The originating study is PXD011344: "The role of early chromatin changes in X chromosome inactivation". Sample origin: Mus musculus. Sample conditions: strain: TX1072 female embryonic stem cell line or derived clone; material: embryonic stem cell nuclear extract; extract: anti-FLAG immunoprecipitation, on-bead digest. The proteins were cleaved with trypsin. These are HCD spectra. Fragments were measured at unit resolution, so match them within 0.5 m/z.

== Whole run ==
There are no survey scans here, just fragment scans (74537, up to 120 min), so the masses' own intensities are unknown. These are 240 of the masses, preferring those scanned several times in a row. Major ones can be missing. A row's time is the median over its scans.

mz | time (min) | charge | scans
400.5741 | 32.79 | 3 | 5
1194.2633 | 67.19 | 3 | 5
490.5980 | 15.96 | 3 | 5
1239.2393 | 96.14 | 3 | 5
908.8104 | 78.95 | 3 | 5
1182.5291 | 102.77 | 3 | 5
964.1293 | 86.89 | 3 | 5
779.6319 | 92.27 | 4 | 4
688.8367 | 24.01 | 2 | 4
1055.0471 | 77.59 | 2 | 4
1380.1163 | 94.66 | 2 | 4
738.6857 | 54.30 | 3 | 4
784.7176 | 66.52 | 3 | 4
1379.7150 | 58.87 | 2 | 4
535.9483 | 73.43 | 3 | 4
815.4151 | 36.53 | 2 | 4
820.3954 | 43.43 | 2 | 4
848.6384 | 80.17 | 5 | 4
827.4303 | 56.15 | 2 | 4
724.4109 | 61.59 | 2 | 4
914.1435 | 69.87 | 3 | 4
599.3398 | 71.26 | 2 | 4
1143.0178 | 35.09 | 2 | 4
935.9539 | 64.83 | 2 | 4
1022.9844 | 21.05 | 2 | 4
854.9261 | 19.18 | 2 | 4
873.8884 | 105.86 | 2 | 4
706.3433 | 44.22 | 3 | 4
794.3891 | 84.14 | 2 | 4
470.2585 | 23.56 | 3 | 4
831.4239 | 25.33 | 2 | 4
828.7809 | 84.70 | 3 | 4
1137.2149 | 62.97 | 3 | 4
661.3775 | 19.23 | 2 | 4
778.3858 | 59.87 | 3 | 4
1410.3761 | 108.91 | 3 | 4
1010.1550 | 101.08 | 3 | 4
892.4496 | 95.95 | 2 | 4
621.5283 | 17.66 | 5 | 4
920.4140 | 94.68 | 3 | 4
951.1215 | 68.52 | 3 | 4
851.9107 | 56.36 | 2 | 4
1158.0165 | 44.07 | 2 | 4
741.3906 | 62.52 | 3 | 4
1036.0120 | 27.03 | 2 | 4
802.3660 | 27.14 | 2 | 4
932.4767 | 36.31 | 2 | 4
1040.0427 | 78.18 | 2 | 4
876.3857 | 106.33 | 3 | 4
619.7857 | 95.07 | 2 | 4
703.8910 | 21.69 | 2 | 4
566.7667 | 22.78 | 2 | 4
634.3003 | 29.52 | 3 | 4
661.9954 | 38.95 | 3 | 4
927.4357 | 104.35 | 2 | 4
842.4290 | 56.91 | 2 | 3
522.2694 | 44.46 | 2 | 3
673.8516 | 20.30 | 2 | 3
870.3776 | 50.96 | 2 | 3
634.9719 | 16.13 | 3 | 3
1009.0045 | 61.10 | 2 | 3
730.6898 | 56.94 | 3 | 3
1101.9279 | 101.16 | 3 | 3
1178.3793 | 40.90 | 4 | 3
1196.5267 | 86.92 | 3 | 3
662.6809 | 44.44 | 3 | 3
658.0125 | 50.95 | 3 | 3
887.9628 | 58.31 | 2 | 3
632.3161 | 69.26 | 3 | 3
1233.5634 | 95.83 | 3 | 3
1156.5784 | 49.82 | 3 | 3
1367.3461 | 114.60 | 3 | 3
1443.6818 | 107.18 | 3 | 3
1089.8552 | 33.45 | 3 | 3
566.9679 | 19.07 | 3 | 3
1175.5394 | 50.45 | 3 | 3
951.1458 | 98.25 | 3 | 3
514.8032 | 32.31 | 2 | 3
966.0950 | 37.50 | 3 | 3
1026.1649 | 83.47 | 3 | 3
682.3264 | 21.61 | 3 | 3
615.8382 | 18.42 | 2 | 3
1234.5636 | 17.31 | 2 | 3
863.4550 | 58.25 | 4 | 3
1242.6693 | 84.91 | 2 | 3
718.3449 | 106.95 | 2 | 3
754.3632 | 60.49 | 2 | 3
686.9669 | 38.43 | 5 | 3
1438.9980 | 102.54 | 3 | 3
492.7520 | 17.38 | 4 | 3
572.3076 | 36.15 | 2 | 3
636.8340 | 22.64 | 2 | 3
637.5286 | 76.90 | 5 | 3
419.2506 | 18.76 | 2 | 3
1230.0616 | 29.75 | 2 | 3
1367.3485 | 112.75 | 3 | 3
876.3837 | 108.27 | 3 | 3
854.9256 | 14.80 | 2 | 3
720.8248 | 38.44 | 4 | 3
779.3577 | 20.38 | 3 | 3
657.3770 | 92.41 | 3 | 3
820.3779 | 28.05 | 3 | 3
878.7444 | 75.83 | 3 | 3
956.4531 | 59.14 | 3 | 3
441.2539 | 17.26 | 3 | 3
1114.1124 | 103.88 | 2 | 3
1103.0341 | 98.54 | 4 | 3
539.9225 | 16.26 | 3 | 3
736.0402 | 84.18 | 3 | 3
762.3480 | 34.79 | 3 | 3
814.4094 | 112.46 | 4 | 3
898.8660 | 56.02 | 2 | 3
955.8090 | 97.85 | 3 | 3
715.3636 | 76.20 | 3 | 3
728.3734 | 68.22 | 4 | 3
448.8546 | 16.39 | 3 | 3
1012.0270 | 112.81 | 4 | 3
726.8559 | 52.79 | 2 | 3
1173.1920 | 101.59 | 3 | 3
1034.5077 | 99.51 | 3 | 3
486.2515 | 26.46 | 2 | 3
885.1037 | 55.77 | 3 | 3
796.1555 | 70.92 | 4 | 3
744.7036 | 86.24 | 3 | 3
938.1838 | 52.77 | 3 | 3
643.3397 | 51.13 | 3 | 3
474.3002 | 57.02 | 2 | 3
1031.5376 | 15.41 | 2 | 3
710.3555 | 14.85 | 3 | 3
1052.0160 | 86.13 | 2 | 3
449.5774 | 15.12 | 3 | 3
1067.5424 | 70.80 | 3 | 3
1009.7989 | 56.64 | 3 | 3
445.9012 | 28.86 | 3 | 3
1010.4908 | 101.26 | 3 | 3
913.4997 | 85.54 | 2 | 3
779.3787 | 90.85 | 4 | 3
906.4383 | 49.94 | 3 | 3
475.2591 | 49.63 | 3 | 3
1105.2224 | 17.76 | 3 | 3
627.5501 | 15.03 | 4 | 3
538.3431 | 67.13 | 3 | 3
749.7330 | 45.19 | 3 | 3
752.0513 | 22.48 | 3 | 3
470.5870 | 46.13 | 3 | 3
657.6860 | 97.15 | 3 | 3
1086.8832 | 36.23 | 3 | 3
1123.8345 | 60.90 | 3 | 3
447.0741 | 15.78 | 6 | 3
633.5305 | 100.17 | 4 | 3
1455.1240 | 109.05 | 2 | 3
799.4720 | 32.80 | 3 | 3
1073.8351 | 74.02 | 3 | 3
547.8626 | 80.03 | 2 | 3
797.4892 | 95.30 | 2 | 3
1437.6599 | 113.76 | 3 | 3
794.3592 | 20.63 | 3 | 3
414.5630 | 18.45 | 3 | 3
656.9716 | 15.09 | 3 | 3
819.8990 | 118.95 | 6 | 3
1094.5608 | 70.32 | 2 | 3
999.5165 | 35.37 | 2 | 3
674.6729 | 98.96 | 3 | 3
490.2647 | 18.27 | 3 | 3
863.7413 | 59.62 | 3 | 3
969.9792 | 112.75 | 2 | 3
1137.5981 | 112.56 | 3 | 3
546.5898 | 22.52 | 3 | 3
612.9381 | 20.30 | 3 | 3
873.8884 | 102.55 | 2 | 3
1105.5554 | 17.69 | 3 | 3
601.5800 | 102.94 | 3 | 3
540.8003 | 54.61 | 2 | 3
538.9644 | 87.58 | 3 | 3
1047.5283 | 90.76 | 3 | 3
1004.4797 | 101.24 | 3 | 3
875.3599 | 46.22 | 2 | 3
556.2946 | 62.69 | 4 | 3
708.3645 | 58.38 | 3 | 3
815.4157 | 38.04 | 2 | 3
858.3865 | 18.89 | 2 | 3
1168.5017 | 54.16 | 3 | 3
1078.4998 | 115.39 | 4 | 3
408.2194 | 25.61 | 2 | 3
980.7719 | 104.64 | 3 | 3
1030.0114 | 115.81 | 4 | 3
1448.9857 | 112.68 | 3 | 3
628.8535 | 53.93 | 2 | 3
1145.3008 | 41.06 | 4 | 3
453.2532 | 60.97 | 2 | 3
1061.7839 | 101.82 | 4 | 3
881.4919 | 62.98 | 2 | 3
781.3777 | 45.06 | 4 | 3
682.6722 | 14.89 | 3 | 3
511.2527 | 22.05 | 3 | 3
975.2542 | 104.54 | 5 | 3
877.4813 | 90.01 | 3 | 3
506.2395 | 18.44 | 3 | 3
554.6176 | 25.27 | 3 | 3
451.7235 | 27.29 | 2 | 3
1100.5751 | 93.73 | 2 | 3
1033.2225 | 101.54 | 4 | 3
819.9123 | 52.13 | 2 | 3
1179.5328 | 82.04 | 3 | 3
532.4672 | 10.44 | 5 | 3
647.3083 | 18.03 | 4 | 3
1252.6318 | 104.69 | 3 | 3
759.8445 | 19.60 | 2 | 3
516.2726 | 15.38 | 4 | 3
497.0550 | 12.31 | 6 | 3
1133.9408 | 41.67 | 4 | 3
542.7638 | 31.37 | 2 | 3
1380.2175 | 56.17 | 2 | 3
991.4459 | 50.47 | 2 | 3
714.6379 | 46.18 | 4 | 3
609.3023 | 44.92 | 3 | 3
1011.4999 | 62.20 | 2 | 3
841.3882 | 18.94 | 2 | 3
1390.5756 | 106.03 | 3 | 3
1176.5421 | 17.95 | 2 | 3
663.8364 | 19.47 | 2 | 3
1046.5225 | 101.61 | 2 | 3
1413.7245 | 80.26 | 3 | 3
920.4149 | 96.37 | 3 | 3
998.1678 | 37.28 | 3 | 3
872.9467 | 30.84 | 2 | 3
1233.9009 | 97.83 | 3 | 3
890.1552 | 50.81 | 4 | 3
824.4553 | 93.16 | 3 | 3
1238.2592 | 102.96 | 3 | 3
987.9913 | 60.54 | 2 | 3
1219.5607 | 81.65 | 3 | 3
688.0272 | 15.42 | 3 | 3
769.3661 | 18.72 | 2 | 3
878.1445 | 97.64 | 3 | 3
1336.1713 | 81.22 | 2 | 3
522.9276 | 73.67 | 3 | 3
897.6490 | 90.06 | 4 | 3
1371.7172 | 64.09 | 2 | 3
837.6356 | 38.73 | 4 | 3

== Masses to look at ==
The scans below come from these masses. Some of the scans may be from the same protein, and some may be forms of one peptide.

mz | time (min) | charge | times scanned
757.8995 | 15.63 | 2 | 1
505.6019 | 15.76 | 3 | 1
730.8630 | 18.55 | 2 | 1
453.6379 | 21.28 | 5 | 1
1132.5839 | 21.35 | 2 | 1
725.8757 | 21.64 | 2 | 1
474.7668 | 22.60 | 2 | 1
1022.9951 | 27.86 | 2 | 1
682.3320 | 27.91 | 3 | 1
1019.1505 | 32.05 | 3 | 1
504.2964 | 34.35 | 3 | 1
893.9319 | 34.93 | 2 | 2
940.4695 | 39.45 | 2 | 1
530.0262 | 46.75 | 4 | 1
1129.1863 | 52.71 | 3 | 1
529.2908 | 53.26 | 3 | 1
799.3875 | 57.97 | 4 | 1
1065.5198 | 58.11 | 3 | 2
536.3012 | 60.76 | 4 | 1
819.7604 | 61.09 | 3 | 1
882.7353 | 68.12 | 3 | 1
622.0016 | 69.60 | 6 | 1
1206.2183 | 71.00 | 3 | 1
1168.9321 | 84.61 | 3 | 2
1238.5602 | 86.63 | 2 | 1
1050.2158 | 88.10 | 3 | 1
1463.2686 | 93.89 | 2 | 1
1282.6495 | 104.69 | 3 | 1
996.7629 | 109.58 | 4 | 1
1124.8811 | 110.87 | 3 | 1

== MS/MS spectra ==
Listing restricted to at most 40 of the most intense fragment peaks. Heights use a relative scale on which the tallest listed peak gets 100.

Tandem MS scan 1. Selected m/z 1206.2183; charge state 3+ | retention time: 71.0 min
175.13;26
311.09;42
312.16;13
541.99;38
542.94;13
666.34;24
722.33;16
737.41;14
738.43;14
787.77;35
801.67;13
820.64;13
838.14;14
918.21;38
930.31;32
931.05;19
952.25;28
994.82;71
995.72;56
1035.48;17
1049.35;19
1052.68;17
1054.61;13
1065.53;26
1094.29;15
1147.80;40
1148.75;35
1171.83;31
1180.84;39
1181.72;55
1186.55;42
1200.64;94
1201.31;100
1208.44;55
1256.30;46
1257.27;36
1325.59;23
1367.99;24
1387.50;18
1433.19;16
Proposed sequence: [Gln->pyro-Glu]-QAQLNQAEFEDQEDETRVQYEGFRPGMYVR - very likely, 90%
Source protein: MKIAA0187 protein (Bms1, Q6ZQH0)
Assignments: 175.13 (y1) | 311.09 (b3) | 541.99 (y9++) | 666.34 (b6) | 722.33 (y6) | 737.41 (b7) | 787.77 (y19+++) | 801.67 (y13++) | 918.21 (y22+++) | 930.31 (b16++ or y15++) | 994.82 (y16++) | 1049.35 (b18-H2O++ or b18-NH3++) | 1065.53 (y9-NH3 or y26+++) | 1180.84 (y19++) | 1200.64 (prec-H2O+++)

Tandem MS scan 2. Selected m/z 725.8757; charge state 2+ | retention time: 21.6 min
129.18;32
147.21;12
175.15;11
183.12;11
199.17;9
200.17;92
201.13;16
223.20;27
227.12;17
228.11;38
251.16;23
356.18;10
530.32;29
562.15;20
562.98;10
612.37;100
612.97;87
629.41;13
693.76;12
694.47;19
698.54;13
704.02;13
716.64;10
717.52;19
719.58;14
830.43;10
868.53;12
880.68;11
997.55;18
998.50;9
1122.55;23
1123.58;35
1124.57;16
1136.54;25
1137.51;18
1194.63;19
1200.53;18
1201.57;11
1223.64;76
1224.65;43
Proposed sequence: NLPEEYELKSTK - very likely, 90%
Source protein: DNA mismatch repair protein Msh6 (Msh6, P54276)
Assignments: 129.18 (y1-H2O) | 147.21 (y1) | 200.17 (a2) | 228.11 (b2) | 612.37 (y10++) | 868.53 (y7) | 997.55 (y8) | 998.50 (y8 isotope) | 1223.64 (y10) | 1224.65 (y10 isotope)

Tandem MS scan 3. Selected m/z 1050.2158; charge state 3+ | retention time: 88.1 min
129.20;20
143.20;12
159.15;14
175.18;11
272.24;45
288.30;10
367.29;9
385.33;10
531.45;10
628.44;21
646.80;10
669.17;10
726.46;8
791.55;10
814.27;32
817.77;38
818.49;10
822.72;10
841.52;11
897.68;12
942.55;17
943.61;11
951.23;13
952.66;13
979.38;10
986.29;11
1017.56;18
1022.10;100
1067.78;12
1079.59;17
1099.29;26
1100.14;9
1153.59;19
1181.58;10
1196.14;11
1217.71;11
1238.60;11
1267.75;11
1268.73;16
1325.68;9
Proposed sequence: IAQQLHSTGEINIMQSETVQDVLLLDPR - very likely, 90%
Source protein: Death-associated protein kinase 1 (Dapk1, Q80YE7)
Assignments: 175.18 (y1) | 272.24 (y2) | 646.80 (b12++) | 726.46 (y6) | 986.29 (y17++) | 1153.59 (b21-H2O++) | 1268.73 (y11 or b23++) | 1325.68 (b24++)

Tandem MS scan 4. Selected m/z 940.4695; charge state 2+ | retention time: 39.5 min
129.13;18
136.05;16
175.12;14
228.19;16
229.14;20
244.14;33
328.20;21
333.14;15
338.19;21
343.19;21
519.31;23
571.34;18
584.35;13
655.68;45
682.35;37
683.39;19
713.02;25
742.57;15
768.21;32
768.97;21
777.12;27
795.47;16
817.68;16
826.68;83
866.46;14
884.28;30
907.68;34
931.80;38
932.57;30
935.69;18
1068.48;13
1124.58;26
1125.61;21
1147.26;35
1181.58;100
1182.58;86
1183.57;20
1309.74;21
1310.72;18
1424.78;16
Proposed sequence: IDVQDKGGSNAIYWASR - near certain, 99%
Source protein: Death-associated protein kinase 1 (Dapk1, Q80YE7)
Assignments: 136.05 (imm. Y) | 175.12 (y1) | 229.14 (b2) | 244.14 (y2-H2O) | 328.20 (b3) | 333.14 (y3) | 519.31 (y4) | 571.34 (b5) | 655.68 (y12++) | 682.35 (y5) | 683.39 (y5 isotope) | 713.02 (y13++) | 777.12 (y14++) | 795.47 (y6) | 826.68 (y15++) | 866.46 (y7) | 884.28 (y16++) | 931.80 (prec-H2O++) | 1068.48 (b11-NH3) | 1124.58 (y10) | 1125.61 (y10 isotope) | 1181.58 (y11) | 1182.58 (y11 isotope) | 1309.74 (y12) | 1310.72 (y12 isotope) | 1424.78 (y13)

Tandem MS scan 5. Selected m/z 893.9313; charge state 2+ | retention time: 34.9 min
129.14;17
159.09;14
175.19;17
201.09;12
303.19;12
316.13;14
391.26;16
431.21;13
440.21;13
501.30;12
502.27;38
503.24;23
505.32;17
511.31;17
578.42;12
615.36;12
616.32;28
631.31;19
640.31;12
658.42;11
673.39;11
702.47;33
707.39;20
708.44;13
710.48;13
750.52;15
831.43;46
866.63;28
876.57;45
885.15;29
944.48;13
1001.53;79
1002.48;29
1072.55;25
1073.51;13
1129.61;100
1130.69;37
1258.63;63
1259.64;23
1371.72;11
Proposed sequence: AEGTGLEGAGLEAEAQQR - near certain, 99%
Source protein: Caspase recruitment domain-containing protein 10 (Card10, P58660)
Assignments: 175.19 (y1) | 201.09 (b2) | 303.19 (y2) | 431.21 (y3) | 501.30 (a6 or y9++) | 502.27 (y4) | 511.31 (b6-H2O) | 631.31 (y5) | 640.31 (b7-H2O) | 658.42 (b7) | 702.47 (y6) | 831.43 (y7) | 885.15 (prec-H2O++) | 944.48 (y8) | 1001.53 (y9) | 1002.48 (y9 isotope) | 1072.55 (y10) | 1073.51 (y10 isotope) | 1129.61 (y11) | 1130.69 (y11 isotope) | 1258.63 (y12) | 1259.64 (y12 isotope) | 1371.72 (y13)

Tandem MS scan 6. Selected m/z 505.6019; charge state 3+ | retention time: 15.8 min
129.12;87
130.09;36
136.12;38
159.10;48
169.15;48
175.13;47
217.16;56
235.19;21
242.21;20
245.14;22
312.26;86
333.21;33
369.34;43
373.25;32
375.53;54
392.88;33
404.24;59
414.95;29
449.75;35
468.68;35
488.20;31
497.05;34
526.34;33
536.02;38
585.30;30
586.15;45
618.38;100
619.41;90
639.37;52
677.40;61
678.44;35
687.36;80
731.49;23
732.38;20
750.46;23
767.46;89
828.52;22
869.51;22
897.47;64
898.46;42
Proposed sequence: NREGETPLLTASAR - near certain, 99%
Source protein: Death-associated protein kinase 1 (Dapk1, Q80YE7)
Assignments: 136.12 (b2++) | 175.13 (y1) | 333.21 (y3) | 392.88 (b7++) | 404.24 (y4) | 414.95 (y8++) | 618.38 (y6) | 687.36 (b6) | 731.49 (y7) | 828.52 (y8) | 869.51 (a8) | 897.47 (b8) | 898.46 (b8 isotope)

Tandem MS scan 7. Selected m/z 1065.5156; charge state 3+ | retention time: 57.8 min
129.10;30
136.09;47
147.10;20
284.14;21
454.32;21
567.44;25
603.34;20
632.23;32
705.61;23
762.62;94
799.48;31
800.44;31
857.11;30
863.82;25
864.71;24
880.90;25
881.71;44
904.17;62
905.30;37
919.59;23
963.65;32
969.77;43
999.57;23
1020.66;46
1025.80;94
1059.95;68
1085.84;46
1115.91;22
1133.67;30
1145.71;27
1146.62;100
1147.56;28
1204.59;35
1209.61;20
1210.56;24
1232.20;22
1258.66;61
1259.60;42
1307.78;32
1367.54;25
Proposed sequence: TVFRQENVDDYYDTGEELGSGQFAVVKK - very likely, 90%
Source protein: Death-associated protein kinase 1 (Dapk1, Q80YE7)
Assignments: 129.10 (y1-H2O) | 136.09 (imm. Y) | 147.10 (y1) | 567.44 (y11++) | 963.65 (y9) | 1020.66 (y10) | 1133.67 (y11) | 1204.59 (b10) | 1367.54 (b11)

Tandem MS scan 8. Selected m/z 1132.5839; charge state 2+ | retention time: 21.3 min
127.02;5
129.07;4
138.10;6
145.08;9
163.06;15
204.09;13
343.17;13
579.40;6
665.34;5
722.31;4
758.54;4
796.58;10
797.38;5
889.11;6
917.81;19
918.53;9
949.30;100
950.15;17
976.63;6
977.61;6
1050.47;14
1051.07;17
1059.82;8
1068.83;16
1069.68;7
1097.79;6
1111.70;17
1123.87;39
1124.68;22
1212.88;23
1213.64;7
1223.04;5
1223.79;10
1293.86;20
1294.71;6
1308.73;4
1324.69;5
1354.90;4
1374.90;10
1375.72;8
Proposed sequence: not identified

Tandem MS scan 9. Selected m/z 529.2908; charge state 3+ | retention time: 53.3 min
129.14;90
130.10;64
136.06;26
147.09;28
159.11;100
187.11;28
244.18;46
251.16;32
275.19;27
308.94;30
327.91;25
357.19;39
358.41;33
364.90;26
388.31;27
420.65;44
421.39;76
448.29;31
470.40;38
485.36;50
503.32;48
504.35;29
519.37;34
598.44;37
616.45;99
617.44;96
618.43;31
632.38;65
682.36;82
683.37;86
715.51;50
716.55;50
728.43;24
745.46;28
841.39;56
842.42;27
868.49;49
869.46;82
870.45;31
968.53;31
Proposed sequence: HLSFIDQLIEDKK - near certain, 99%
Source protein: Centrosomal protein of 131 kDa (Cep131, Q62036)
Assignments: 129.14 (y1-H2O) | 147.09 (y1) | 251.16 (b2) | 275.19 (y2) | 357.19 (b6++) | 421.39 (b7++) | 485.36 (b4) | 519.37 (y4) | 598.44 (b5) | 632.38 (y5) | 728.43 (y6-NH3) | 745.46 (y6) | 841.39 (b7) | 842.42 (b7 isotope)

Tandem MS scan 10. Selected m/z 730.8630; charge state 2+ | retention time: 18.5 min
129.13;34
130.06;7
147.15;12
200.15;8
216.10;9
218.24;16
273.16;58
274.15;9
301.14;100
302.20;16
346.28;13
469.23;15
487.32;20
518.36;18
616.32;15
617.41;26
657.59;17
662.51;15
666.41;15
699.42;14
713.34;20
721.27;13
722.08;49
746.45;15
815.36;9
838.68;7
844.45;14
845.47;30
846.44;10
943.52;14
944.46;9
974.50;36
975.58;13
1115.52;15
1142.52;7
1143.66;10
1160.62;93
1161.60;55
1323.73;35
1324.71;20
Proposed sequence: HYWEVEVGDKAK - near certain, 99%
Source protein: Zinc finger protein RFP (Trim27, Q62158)
Assignments: 129.13 (y1-H2O) | 147.15 (y1) | 200.15 (y2-H2O) | 218.24 (y2) | 273.16 (a2) | 301.14 (b2) | 346.28 (y3) | 469.23 (b3-H2O) | 487.32 (b3) | 518.36 (y5) | 616.32 (b4) | 617.41 (y6) | 662.51 (y11++) | 722.08 (prec-H2O++) | 746.45 (y7) | 844.45 (b6) | 845.47 (y8) | 846.44 (y8 isotope) | 943.52 (b7) | 944.46 (b7 isotope) | 974.50 (y9) | 975.58 (y9 isotope) | 1115.52 (b9) | 1142.52 (y10-H2O) | 1143.66 (y10-NH3) | 1160.62 (y10) | 1161.60 (y10 isotope) | 1323.73 (y11) | 1324.71 (y11 isotope)

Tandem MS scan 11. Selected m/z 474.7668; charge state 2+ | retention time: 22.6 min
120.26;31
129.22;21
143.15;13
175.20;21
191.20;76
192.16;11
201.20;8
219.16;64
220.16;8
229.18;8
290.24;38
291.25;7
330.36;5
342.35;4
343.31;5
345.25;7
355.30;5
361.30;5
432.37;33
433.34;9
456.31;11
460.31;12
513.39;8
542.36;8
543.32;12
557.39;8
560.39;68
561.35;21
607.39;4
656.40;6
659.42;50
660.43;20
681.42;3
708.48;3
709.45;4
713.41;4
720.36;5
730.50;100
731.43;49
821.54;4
Proposed sequence: AFAVQSAVR - near certain, 99%
Source protein: MKIAA0187 protein (Bms1, Q6ZQH0)
Assignments: 120.26 (imm. F) | 175.20 (y1) | 191.20 (a2) | 201.20 (b2-H2O) | 219.16 (b2) | 290.24 (b3) | 330.36 (y6++) | 345.25 (y3) | 361.30 (a4) | 432.37 (y4) | 433.34 (y4 isotope) | 542.36 (y5-H2O) | 543.32 (y5-NH3) | 560.39 (y5) | 561.35 (y5 isotope) | 659.42 (y6) | 660.43 (y6 isotope) | 713.41 (y7-NH3) | 730.50 (y7) | 731.43 (y7 isotope)

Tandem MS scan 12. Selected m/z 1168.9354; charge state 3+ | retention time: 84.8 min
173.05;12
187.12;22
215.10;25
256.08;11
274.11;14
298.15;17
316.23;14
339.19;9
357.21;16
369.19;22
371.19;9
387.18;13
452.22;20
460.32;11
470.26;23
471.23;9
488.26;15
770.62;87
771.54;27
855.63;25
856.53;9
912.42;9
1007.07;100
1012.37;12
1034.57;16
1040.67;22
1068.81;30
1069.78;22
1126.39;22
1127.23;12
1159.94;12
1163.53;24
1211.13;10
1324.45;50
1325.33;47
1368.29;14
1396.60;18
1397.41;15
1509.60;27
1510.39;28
Proposed sequence: TITATPEGSPEAVDLSLIGLPPPMSQRPGSASATR - very likely, 90%
Source protein: Centrosomal protein of 131 kDa (Cep131, Q62036)
Assignments: 187.12 (a2) | 215.10 (b2) | 298.15 (b3-H2O) | 316.23 (b3) | 369.19 (b4-H2O) | 387.18 (b4) | 460.32 (a5) | 470.26 (b5-H2O) | 471.23 (b5-H2O isotope) | 488.26 (b5) | 770.62 (y15++) | 855.63 (y17++) | 912.42 (y27+++ or y18++) | 1012.37 (y20++ or y10-H2O) | 1068.81 (y21++) | 1126.39 (y22++) | 1211.13 (y24++) | 1324.45 (y26++) | 1396.60 (y28++) | 1509.60 (y30++)

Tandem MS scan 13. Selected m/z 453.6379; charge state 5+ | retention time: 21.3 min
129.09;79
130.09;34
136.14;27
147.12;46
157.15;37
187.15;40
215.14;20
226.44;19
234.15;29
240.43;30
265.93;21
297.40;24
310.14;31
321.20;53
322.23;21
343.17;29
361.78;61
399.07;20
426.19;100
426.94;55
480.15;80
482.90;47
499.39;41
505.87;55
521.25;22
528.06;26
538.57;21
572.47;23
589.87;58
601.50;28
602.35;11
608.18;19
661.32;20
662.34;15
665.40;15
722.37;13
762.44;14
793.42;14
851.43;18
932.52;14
Proposed sequence: RADHLEELLEQHKGSSLSSK - near certain, 99%
Source protein: Centrosomal protein of 131 kDa (Cep131, Q62036)
Assignments: 129.09 (a1 or y1-H2O) | 147.12 (y1) | 234.15 (y2) | 297.40 (b5++) | 321.20 (y3) | 343.17 (b3) | 361.78 (b6++) | 426.19 (b7++) | 480.15 (b4) | 482.90 (b8++) | 521.25 (y5) | 608.18 (y6) | 665.40 (y7) | 722.37 (b6) | 793.42 (y8) | 851.43 (b7)

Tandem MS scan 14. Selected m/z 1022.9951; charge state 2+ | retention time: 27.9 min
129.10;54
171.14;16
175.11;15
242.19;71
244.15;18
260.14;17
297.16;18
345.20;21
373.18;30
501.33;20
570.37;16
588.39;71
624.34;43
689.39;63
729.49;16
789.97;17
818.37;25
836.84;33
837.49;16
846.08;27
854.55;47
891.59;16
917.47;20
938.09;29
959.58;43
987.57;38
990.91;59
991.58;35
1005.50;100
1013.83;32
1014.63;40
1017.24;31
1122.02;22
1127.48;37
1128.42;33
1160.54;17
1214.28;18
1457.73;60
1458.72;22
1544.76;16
Proposed sequence: VAAMKSPEADQVEPACGVSR - near certain, 99%
Source protein: Protein FAM110B (Fam110b, Q8C739)
Assignments: 171.14 (b2) | 175.11 (y1) | 242.19 (b3) | 244.15 (y2-H2O) | 345.20 (a4) | 373.18 (b4) | 501.33 (b5) | 570.37 (b6-H2O) | 588.39 (b6) | 689.39 (y7) | 729.49 (y14++) | 818.37 (y8) | 836.84 (y16++) | 917.47 (y9) | 938.09 (y18++) | 1013.83 (prec-H2O++) | 1160.54 (y11) | 1457.73 (y14) | 1458.72 (y14 isotope) | 1544.76 (y15)

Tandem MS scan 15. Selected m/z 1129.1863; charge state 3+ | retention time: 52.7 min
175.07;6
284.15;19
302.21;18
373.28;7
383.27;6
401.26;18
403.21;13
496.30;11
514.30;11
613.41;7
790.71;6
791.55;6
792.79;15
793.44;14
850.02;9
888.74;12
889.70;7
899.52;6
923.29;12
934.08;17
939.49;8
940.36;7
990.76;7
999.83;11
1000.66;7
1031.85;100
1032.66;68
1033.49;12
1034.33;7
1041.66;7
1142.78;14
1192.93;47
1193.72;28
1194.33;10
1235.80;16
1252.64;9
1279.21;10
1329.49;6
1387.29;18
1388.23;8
Proposed sequence: TSLVLVDTSSVSDTNPANPENESEGQSSHPMR - near certain, 99%
Source protein: Shugoshin 2A (Sgo2a, Q7TSY8)
Assignments: 175.07 (y1) | 284.15 (b3-H2O) | 302.21 (b3) | 373.28 (a4) | 383.27 (b4-H2O) | 401.26 (b4) | 403.21 (y3) | 496.30 (b5-H2O) | 514.30 (b5) | 613.41 (b6) | 792.79 (y14++) | 850.02 (y15++) | 899.52 (y8) | 934.08 (y17++) | 990.76 (y18++) | 1041.66 (y19++) | 1142.78 (y21++) | 1235.80 (y23++) | 1279.21 (y24++) | 1329.49 (y25++) | 1387.29 (y26++)

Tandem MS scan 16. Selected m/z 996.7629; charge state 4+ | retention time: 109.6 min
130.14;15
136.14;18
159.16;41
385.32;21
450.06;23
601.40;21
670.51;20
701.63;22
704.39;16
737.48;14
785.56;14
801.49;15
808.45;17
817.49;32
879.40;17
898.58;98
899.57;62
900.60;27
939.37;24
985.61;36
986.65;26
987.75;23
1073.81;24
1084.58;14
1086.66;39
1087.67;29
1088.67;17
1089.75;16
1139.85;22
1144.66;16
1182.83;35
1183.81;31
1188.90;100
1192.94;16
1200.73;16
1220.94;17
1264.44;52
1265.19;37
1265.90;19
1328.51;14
Proposed sequence: KGGVTSAPQNGFWAVSLWYGKEYWALTSPMTALPLR selected as M+1 - likely, 80%
Source protein: Zinc finger protein RFP (Trim27, Q62158), if the peptide is right
Assignments: 136.14 (imm. Y) | 159.16 (imm. W) | 385.32 (y3) | 450.06 (y8++) | 601.40 (b7) | 670.51 (y6) | 701.63 (b14++) | 801.49 (y7) | 808.45 (b9-H2O) | 898.58 (y8) | 899.57 (y8 isotope) | 939.37 (y16++) | 985.61 (y9) | 986.65 (y9 isotope) | 1086.66 (y10) | 1087.67 (y10 isotope) | 1144.66 (b12) | 1182.83 (b22++) | 1264.44 (b23++)

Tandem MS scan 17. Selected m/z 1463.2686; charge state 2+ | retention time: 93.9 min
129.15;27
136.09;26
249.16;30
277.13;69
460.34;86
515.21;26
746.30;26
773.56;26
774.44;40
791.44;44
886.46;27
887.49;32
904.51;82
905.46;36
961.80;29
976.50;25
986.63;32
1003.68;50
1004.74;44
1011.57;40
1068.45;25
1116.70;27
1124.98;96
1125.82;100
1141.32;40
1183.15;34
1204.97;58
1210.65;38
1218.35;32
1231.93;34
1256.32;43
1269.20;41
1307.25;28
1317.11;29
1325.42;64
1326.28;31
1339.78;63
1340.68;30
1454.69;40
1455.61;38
Proposed sequence: IYLTADNLVLNLQDESFTRGSDSLIK - very likely, 90%
Source protein: Prohibitin-2 (Phb2, O35129)
Assignments: 129.15 (y1-H2O) | 136.09 (imm. Y) | 249.16 (a2) | 277.13 (b2) | 460.34 (y4) | 773.56 (b7-H2O) | 774.44 (b7-NH3) | 791.44 (b7) | 886.46 (b8-H2O) | 887.49 (b8-NH3) | 904.51 (b8) | 905.46 (b8 isotope) | 961.80 (y17++) | 976.50 (y9) | 986.63 (b9-NH3) | 1003.68 (b9) | 1011.57 (y18++) | 1068.45 (y19++) | 1116.70 (b10) | 1124.98 (y20++) | 1210.65 (y11) | 1218.35 (y22++) | 1325.42 (y24++) | 1339.78 (y12) | 1340.68 (y12 isotope) | 1454.69 (y13) | 1455.61 (y13 isotope)

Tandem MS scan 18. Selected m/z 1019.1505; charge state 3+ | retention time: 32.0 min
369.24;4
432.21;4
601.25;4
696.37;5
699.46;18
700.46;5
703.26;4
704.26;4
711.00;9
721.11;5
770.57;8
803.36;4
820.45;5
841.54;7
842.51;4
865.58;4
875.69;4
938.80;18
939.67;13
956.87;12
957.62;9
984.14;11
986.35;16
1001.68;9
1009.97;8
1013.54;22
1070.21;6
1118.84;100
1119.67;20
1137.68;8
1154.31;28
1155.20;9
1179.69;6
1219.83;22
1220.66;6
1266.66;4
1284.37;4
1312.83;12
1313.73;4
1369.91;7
Proposed sequence: VSMNGEMAPGDEEGKEKEGPAAAAPGPSLTK - very likely, 90%
Source protein: LIM and calponin homology domains-containing protein 1 (Limch1, Q3UH68)
Assignments: 432.21 (b4) | 601.25 (b6-NH3) | 699.46 (y7) | 700.46 (y7 isotope) | 770.57 (y8) | 803.36 (b8-NH3) | 820.45 (b8) | 841.54 (y9) | 842.51 (y9 isotope) | 875.69 (y27+++) | 984.14 (y20++) | 986.35 (y30+++) | 1013.54 (prec-H2O+++) | 1070.21 (y22++) | 1118.84 (y23++) | 1137.68 (y13) | 1154.31 (y24++) | 1219.83 (y25++) | 1266.66 (y14) | 1284.37 (y26++) | 1312.83 (y27++) | 1369.91 (y28++)

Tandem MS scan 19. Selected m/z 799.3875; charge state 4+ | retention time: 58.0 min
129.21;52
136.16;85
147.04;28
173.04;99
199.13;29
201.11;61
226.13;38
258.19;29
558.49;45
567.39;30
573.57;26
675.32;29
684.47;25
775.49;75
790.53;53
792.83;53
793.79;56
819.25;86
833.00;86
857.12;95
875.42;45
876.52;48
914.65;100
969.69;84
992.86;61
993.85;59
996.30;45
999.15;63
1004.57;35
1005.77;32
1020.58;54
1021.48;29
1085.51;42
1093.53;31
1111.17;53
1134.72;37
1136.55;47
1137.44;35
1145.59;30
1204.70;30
The same neutral mass as scan 7, at another charge and at about the same time. Recurring here: that scan's y1, y10 and y11++.
Proposed sequence: TVFRQENVDDYYDTGEELGSGQFAVVKK - very likely, 90%
Source protein: Death-associated protein kinase 1 (Dapk1, Q80YE7)
Assignments: 136.16 (imm. Y) | 147.04 (y1) | 173.04 (a2) | 201.11 (b2) | 258.19 (y2-NH3) | 567.39 (y11++) | 675.32 (b11-H2O++) | 684.47 (b11++) | 775.49 (y15++) | 833.00 (y16++) | 875.42 (b7) | 876.52 (y8) | 914.65 (y17++) | 996.30 (y18++) | 999.15 (y26+++) | 1020.58 (y10) | 1021.48 (y10 isotope) | 1111.17 (y20++)

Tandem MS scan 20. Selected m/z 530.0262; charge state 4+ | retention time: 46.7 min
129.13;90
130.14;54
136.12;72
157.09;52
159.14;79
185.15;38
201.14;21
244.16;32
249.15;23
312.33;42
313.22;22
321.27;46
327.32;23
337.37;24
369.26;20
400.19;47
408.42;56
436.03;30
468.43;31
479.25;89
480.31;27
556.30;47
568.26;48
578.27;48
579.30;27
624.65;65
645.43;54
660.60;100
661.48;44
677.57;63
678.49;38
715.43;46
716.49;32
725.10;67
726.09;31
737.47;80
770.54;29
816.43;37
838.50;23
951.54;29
Proposed sequence: ALKDQLEAERQAWVASCAK - near certain, 99%
Source protein: Centrosomal protein of 131 kDa (Cep131, Q62036)
Assignments: 129.13 (y1-H2O) | 157.09 (a2 or b3++) | 159.14 (imm. W) | 185.15 (b2) | 201.14 (y2-NH3) | 321.27 (y3) | 479.25 (y5) | 480.31 (y5 isotope) | 556.30 (b5) | 578.27 (y6) | 624.65 (y11++) | 660.60 (y12++) | 677.57 (b12++) | 725.10 (y13++) | 770.54 (b13++)

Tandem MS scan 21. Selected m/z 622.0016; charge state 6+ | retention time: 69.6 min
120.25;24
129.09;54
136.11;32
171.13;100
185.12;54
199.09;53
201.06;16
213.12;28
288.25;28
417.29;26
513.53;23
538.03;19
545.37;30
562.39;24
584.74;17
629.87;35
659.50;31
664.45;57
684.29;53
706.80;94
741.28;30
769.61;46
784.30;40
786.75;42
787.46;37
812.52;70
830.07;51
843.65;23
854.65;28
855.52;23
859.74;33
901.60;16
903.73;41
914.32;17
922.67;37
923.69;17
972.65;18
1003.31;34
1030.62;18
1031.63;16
Proposed sequence: VVLVATHADIMNIPRPAGGEFGYDKDTSLLKEIR selected as M+1 - very likely, 85%
Source protein: Death-associated protein kinase 1 (Dapk1, Q80YE7)
Assignments: 120.25 (imm. F) | 136.11 (imm. Y) | 171.13 (a2) | 199.09 (b2) | 288.25 (y2) | 417.29 (y3) | 538.03 (y9++) | 545.37 (y4) | 659.50 (y11++) | 769.61 (y13++) | 859.74 (y23+++) | 1003.31 (y27+++)

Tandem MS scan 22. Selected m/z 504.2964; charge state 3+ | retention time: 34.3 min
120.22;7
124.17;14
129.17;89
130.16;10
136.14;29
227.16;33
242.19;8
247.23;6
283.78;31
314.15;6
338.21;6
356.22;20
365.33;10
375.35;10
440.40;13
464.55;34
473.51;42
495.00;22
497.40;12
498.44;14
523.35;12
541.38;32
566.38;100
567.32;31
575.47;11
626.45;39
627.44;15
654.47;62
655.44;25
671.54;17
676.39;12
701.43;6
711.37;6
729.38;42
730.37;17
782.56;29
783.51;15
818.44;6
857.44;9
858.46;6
Proposed sequence: ELLLPDTERIRR - toss-up, 55%
Source protein: Importin-4 (Ipo4, Q8VI75), if the peptide is right
Assignments: 314.15 (y2-NH3) | 338.21 (b3-H2O) | 356.22 (b3) | 365.33 (y5++) | 473.51 (y7++) | 498.44 (prec-H2O+++) | 566.38 (b5) | 567.32 (b5 isotope) | 711.37 (y5-H2O) | 729.38 (y5) | 730.37 (y5 isotope) | 782.56 (b7) | 783.51 (b7 isotope)

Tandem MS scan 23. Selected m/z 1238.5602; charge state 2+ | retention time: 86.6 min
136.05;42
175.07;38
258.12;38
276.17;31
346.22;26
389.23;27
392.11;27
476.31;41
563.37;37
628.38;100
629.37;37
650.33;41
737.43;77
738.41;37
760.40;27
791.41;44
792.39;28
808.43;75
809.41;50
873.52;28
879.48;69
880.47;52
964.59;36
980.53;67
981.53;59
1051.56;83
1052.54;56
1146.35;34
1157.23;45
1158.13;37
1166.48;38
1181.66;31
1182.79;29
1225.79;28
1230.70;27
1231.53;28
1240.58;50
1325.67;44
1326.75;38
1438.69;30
Proposed sequence: no reliable match

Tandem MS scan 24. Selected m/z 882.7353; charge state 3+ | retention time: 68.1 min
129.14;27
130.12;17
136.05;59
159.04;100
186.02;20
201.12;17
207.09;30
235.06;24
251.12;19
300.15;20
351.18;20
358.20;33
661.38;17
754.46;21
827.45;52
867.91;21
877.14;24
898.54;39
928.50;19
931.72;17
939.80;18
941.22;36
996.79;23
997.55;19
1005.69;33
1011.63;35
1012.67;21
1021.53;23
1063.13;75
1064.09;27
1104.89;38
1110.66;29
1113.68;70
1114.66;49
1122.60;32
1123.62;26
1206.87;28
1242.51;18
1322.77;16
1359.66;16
Proposed sequence: YAWTDEEEDANSLTADNLEKFGK - near certain, 99%
Source protein: Centrosomal protein of 131 kDa (Cep131, Q62036)
Assignments: 129.14 (y1-H2O) | 136.05 (imm. Y) | 159.04 (imm. W) | 186.02 (y2-H2O) | 207.09 (a2) | 235.06 (b2) | 351.18 (y3) | 754.46 (y14++) | 867.91 (y16-NH3++ or y16-H2O++) | 941.22 (y17++) | 1005.69 (y18++) | 1021.53 (y9) | 1063.13 (y19++) | 1113.68 (y20++) | 1122.60 (y10) | 1123.62 (y10 isotope) | 1206.87 (y21++) | 1322.77 (y12)

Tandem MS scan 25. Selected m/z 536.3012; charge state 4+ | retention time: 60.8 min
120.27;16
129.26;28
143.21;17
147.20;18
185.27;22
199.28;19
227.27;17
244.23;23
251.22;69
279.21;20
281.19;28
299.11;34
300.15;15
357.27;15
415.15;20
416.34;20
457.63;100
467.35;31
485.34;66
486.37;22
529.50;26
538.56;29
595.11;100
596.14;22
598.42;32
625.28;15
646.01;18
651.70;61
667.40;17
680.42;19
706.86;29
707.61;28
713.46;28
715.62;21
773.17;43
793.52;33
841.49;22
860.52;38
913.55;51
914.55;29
Against scan 9, this peptide measures about 556.33 Da heavier. The peaks in common include that scan's b2, b4, b5, b6++, b7 and y1.
Proposed sequence: HLSFIDQLIEDKKVLSEK - near certain, 99%
Source protein: Centrosomal protein of 131 kDa (Cep131, Q62036)
Assignments: 120.27 (imm. F) | 129.26 (y1-H2O) | 147.20 (y1) | 251.22 (b2) | 357.27 (b6++) | 467.35 (b4-H2O) | 485.34 (b4) | 486.37 (b4 isotope) | 529.50 (y9-H2O++) | 538.56 (y9++) | 595.11 (y10++) | 598.42 (b5) | 651.70 (y11++) | 713.46 (b6) | 715.62 (y12++) | 773.17 (y13++) | 841.49 (b7)

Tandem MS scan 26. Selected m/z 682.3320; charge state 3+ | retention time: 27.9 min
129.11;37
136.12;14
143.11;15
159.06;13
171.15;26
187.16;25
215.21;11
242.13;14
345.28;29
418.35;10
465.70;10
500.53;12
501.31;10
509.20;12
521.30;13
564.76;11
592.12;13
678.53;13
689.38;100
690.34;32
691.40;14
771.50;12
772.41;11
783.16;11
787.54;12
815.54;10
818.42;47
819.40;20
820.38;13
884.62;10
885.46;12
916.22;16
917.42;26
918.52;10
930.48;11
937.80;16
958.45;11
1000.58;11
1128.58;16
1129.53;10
The same neutral mass as scan 14, at another charge and at about the same time. Recurring here: scan 14's b2, b3, y7, y8 and y9.
Proposed sequence: VAAMKSPEADQVEPACGVSR - near certain, 99%
Source protein: Protein FAM110B (Fam110b, Q8C739)
Assignments: 143.11 (a2) | 171.15 (b2) | 187.16 (b4++) | 242.13 (b3) | 345.28 (a4 or y7++) | 418.35 (y4) | 521.30 (y5) | 564.76 (b11++) | 689.38 (y7) | 690.34 (y7 isotope) | 818.42 (y8) | 819.40 (y8 isotope) | 885.46 (b9) | 917.42 (y9) | 918.52 (y9 isotope) | 1000.58 (b10) | 1128.58 (b11) | 1129.53 (b11 isotope)

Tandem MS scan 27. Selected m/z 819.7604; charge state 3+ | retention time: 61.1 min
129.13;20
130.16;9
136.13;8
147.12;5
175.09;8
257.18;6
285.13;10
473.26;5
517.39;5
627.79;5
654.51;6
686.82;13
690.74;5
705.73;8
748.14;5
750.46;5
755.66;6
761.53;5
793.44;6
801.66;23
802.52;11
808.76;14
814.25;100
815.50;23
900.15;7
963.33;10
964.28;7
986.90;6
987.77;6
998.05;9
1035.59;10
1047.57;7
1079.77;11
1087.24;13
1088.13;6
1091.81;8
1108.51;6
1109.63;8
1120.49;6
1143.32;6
Proposed sequence: QRAELEELRQQLEESSAALTR - very likely, 90%
Source protein: Centrosomal protein of 131 kDa (Cep131, Q62036)
Assignments: 175.09 (y1) | 257.18 (a2) | 285.13 (b2) | 748.14 (b12++) | 801.66 (y14++) | 963.33 (y9) | 964.28 (y9 isotope) | 986.90 (y17++) | 1087.24 (y19++) | 1091.81 (b19++) | 1108.51 (b9-NH3)

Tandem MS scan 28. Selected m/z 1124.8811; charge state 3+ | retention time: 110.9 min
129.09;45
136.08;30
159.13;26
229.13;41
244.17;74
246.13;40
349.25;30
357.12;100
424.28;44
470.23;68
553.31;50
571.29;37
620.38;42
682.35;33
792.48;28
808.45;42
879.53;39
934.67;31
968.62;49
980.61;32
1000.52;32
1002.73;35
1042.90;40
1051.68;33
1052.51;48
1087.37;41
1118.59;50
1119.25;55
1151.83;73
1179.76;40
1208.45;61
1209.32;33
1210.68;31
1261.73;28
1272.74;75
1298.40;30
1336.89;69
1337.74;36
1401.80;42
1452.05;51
Proposed sequence: no peptide assigned

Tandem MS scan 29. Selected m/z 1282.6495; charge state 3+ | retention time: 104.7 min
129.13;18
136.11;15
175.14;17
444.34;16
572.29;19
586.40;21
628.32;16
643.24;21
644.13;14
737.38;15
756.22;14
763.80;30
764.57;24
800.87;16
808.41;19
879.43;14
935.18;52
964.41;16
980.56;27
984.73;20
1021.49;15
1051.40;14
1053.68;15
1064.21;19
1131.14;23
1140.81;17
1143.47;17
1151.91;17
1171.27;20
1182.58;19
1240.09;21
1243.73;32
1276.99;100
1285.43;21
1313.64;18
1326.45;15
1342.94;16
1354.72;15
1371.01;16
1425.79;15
Proposed sequence: KLNGPNQLMSLQQFVYDVQDQLNPLASEDDLRR selected as M+1 - toss-up, 40%; alternatively KLN[Deamidated]GPNQLMSLQQFVYDVQDQLNPLASEDDLRR - long shot, 10%
Deamidation and a 13C precursor both add about 1 Da.
Source protein: Death-associated protein kinase 1 (Dapk1, Q80YE7), if the peptide is right
Assignments (first sequence): 136.11 (imm. Y) | 175.14 (y1) | 444.34 (y3) | 586.40 (y10++) | 643.24 (y11++) | 763.80 (y13++) | 935.18 (y16++) | 1171.27 (y10) | 1285.43 (y11)

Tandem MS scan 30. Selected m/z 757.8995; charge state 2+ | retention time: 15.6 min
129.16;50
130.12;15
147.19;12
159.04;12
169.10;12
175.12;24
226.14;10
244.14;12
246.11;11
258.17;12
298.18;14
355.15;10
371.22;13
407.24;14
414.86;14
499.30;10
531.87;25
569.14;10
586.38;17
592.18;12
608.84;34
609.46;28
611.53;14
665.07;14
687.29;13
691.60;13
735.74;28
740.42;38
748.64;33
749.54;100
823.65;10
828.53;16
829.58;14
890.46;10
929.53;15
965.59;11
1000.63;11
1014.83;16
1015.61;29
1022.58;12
The same neutral mass as scan 6, at another charge and at about the same time. Recurring here: scan 6's b6, y1, y8 and y8++.
Proposed sequence: NREGETPLLTASAR - very likely, 90%
Source protein: Death-associated protein kinase 1 (Dapk1, Q80YE7)
Assignments: 175.12 (y1) | 246.11 (y2) | 414.86 (y8++) | 569.14 (b5-NH3) | 586.38 (b5) | 687.29 (b6) | 748.64 (prec-H2O++) | 828.53 (y8) | 929.53 (y9)

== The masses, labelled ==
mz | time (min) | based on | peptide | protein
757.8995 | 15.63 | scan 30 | NREGETPLLTASAR | Dapk1
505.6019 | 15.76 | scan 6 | NREGETPLLTASAR | Dapk1
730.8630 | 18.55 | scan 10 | HYWEVEVGDKAK | Trim27
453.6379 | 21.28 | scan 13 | RADHLEELLEQHKGSSLSSK | Cep131
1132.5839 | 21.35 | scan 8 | not assigned | -
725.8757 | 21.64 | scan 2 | NLPEEYELKSTK | Msh6
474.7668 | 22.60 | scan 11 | AFAVQSAVR | Bms1
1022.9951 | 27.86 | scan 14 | VAAMKSPEADQVEPACGVSR | Fam110b
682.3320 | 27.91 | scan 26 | VAAMKSPEADQVEPACGVSR | Fam110b
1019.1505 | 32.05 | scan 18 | VSMNGEMAPGDEEGKEKEGPAAAAPGPSLTK | Limch1
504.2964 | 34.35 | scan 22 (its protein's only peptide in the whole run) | ELLLPDTERIRR (uncertain) | Ipo4, if the peptide is right (rests on one peptide)
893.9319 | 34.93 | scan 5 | AEGTGLEGAGLEAEAQQR | Card10
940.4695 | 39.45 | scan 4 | IDVQDKGGSNAIYWASR | Dapk1
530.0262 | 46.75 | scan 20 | ALKDQLEAERQAWVASCAK | Cep131
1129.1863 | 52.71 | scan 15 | TSLVLVDTSSVSDTNPANPENESEGQSSHPMR | Sgo2a
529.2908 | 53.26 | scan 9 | HLSFIDQLIEDKK | Cep131
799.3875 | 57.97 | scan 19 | TVFRQENVDDYYDTGEELGSGQFAVVKK | Dapk1
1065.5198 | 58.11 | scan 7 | TVFRQENVDDYYDTGEELGSGQFAVVKK | Dapk1
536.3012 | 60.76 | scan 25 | HLSFIDQLIEDKKVLSEK | Cep131
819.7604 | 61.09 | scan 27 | QRAELEELRQQLEESSAALTR | Cep131
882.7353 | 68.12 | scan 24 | YAWTDEEEDANSLTADNLEKFGK | Cep131
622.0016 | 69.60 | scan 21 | VVLVATHADIMNIPRPAGGEFGYDKDTSLLKEIR selected as M+1 | Dapk1
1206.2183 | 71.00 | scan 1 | [Gln->pyro-Glu]-QAQLNQAEFEDQEDETRVQYEGFRPGMYVR | Bms1
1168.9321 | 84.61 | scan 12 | TITATPEGSPEAVDLSLIGLPPPMSQRPGSASATR | Cep131
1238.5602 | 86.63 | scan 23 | not assigned | -
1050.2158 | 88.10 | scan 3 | IAQQLHSTGEINIMQSETVQDVLLLDPR | Dapk1
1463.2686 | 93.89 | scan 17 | IYLTADNLVLNLQDESFTRGSDSLIK | Phb2
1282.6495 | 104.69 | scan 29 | KLNGPNQLMSLQQFVYDVQDQLNPLASEDDLRR selected as M+1 (only a guess) | Dapk1, if the peptide is right
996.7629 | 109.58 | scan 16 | KGGVTSAPQNGFWAVSLWYGKEYWALTSPMTALPLR selected as M+1 (uncertain) | Trim27, if the peptide is right
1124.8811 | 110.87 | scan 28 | not assigned | -

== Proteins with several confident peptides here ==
- Scans 1 and 11: 2 peptides of MKIAA0187 protein (Bms1, Q6ZQH0). These scans cover residues 47-55 and 865-894 of its 1287 residues.
- Scans 3, 4, 6, 7, 19, 21 and 30: 5 peptides of Death-associated protein kinase 1 (Dapk1, Q80YE7). These scans cover residues 2-29, 405-421, 508-521, 882-915 and 1011-1038 of its 1442 residues. Scan 29 may belong here too.
- Scans 9, 12, 13, 20, 24, 25 and 27: 7 peptides of Centrosomal protein of 131 kDa (Cep131, Q62036). These scans cover residues 6-40, 470-492, 607-624, 791-811, 834-852 and 1041-1060 of its 1060 residues.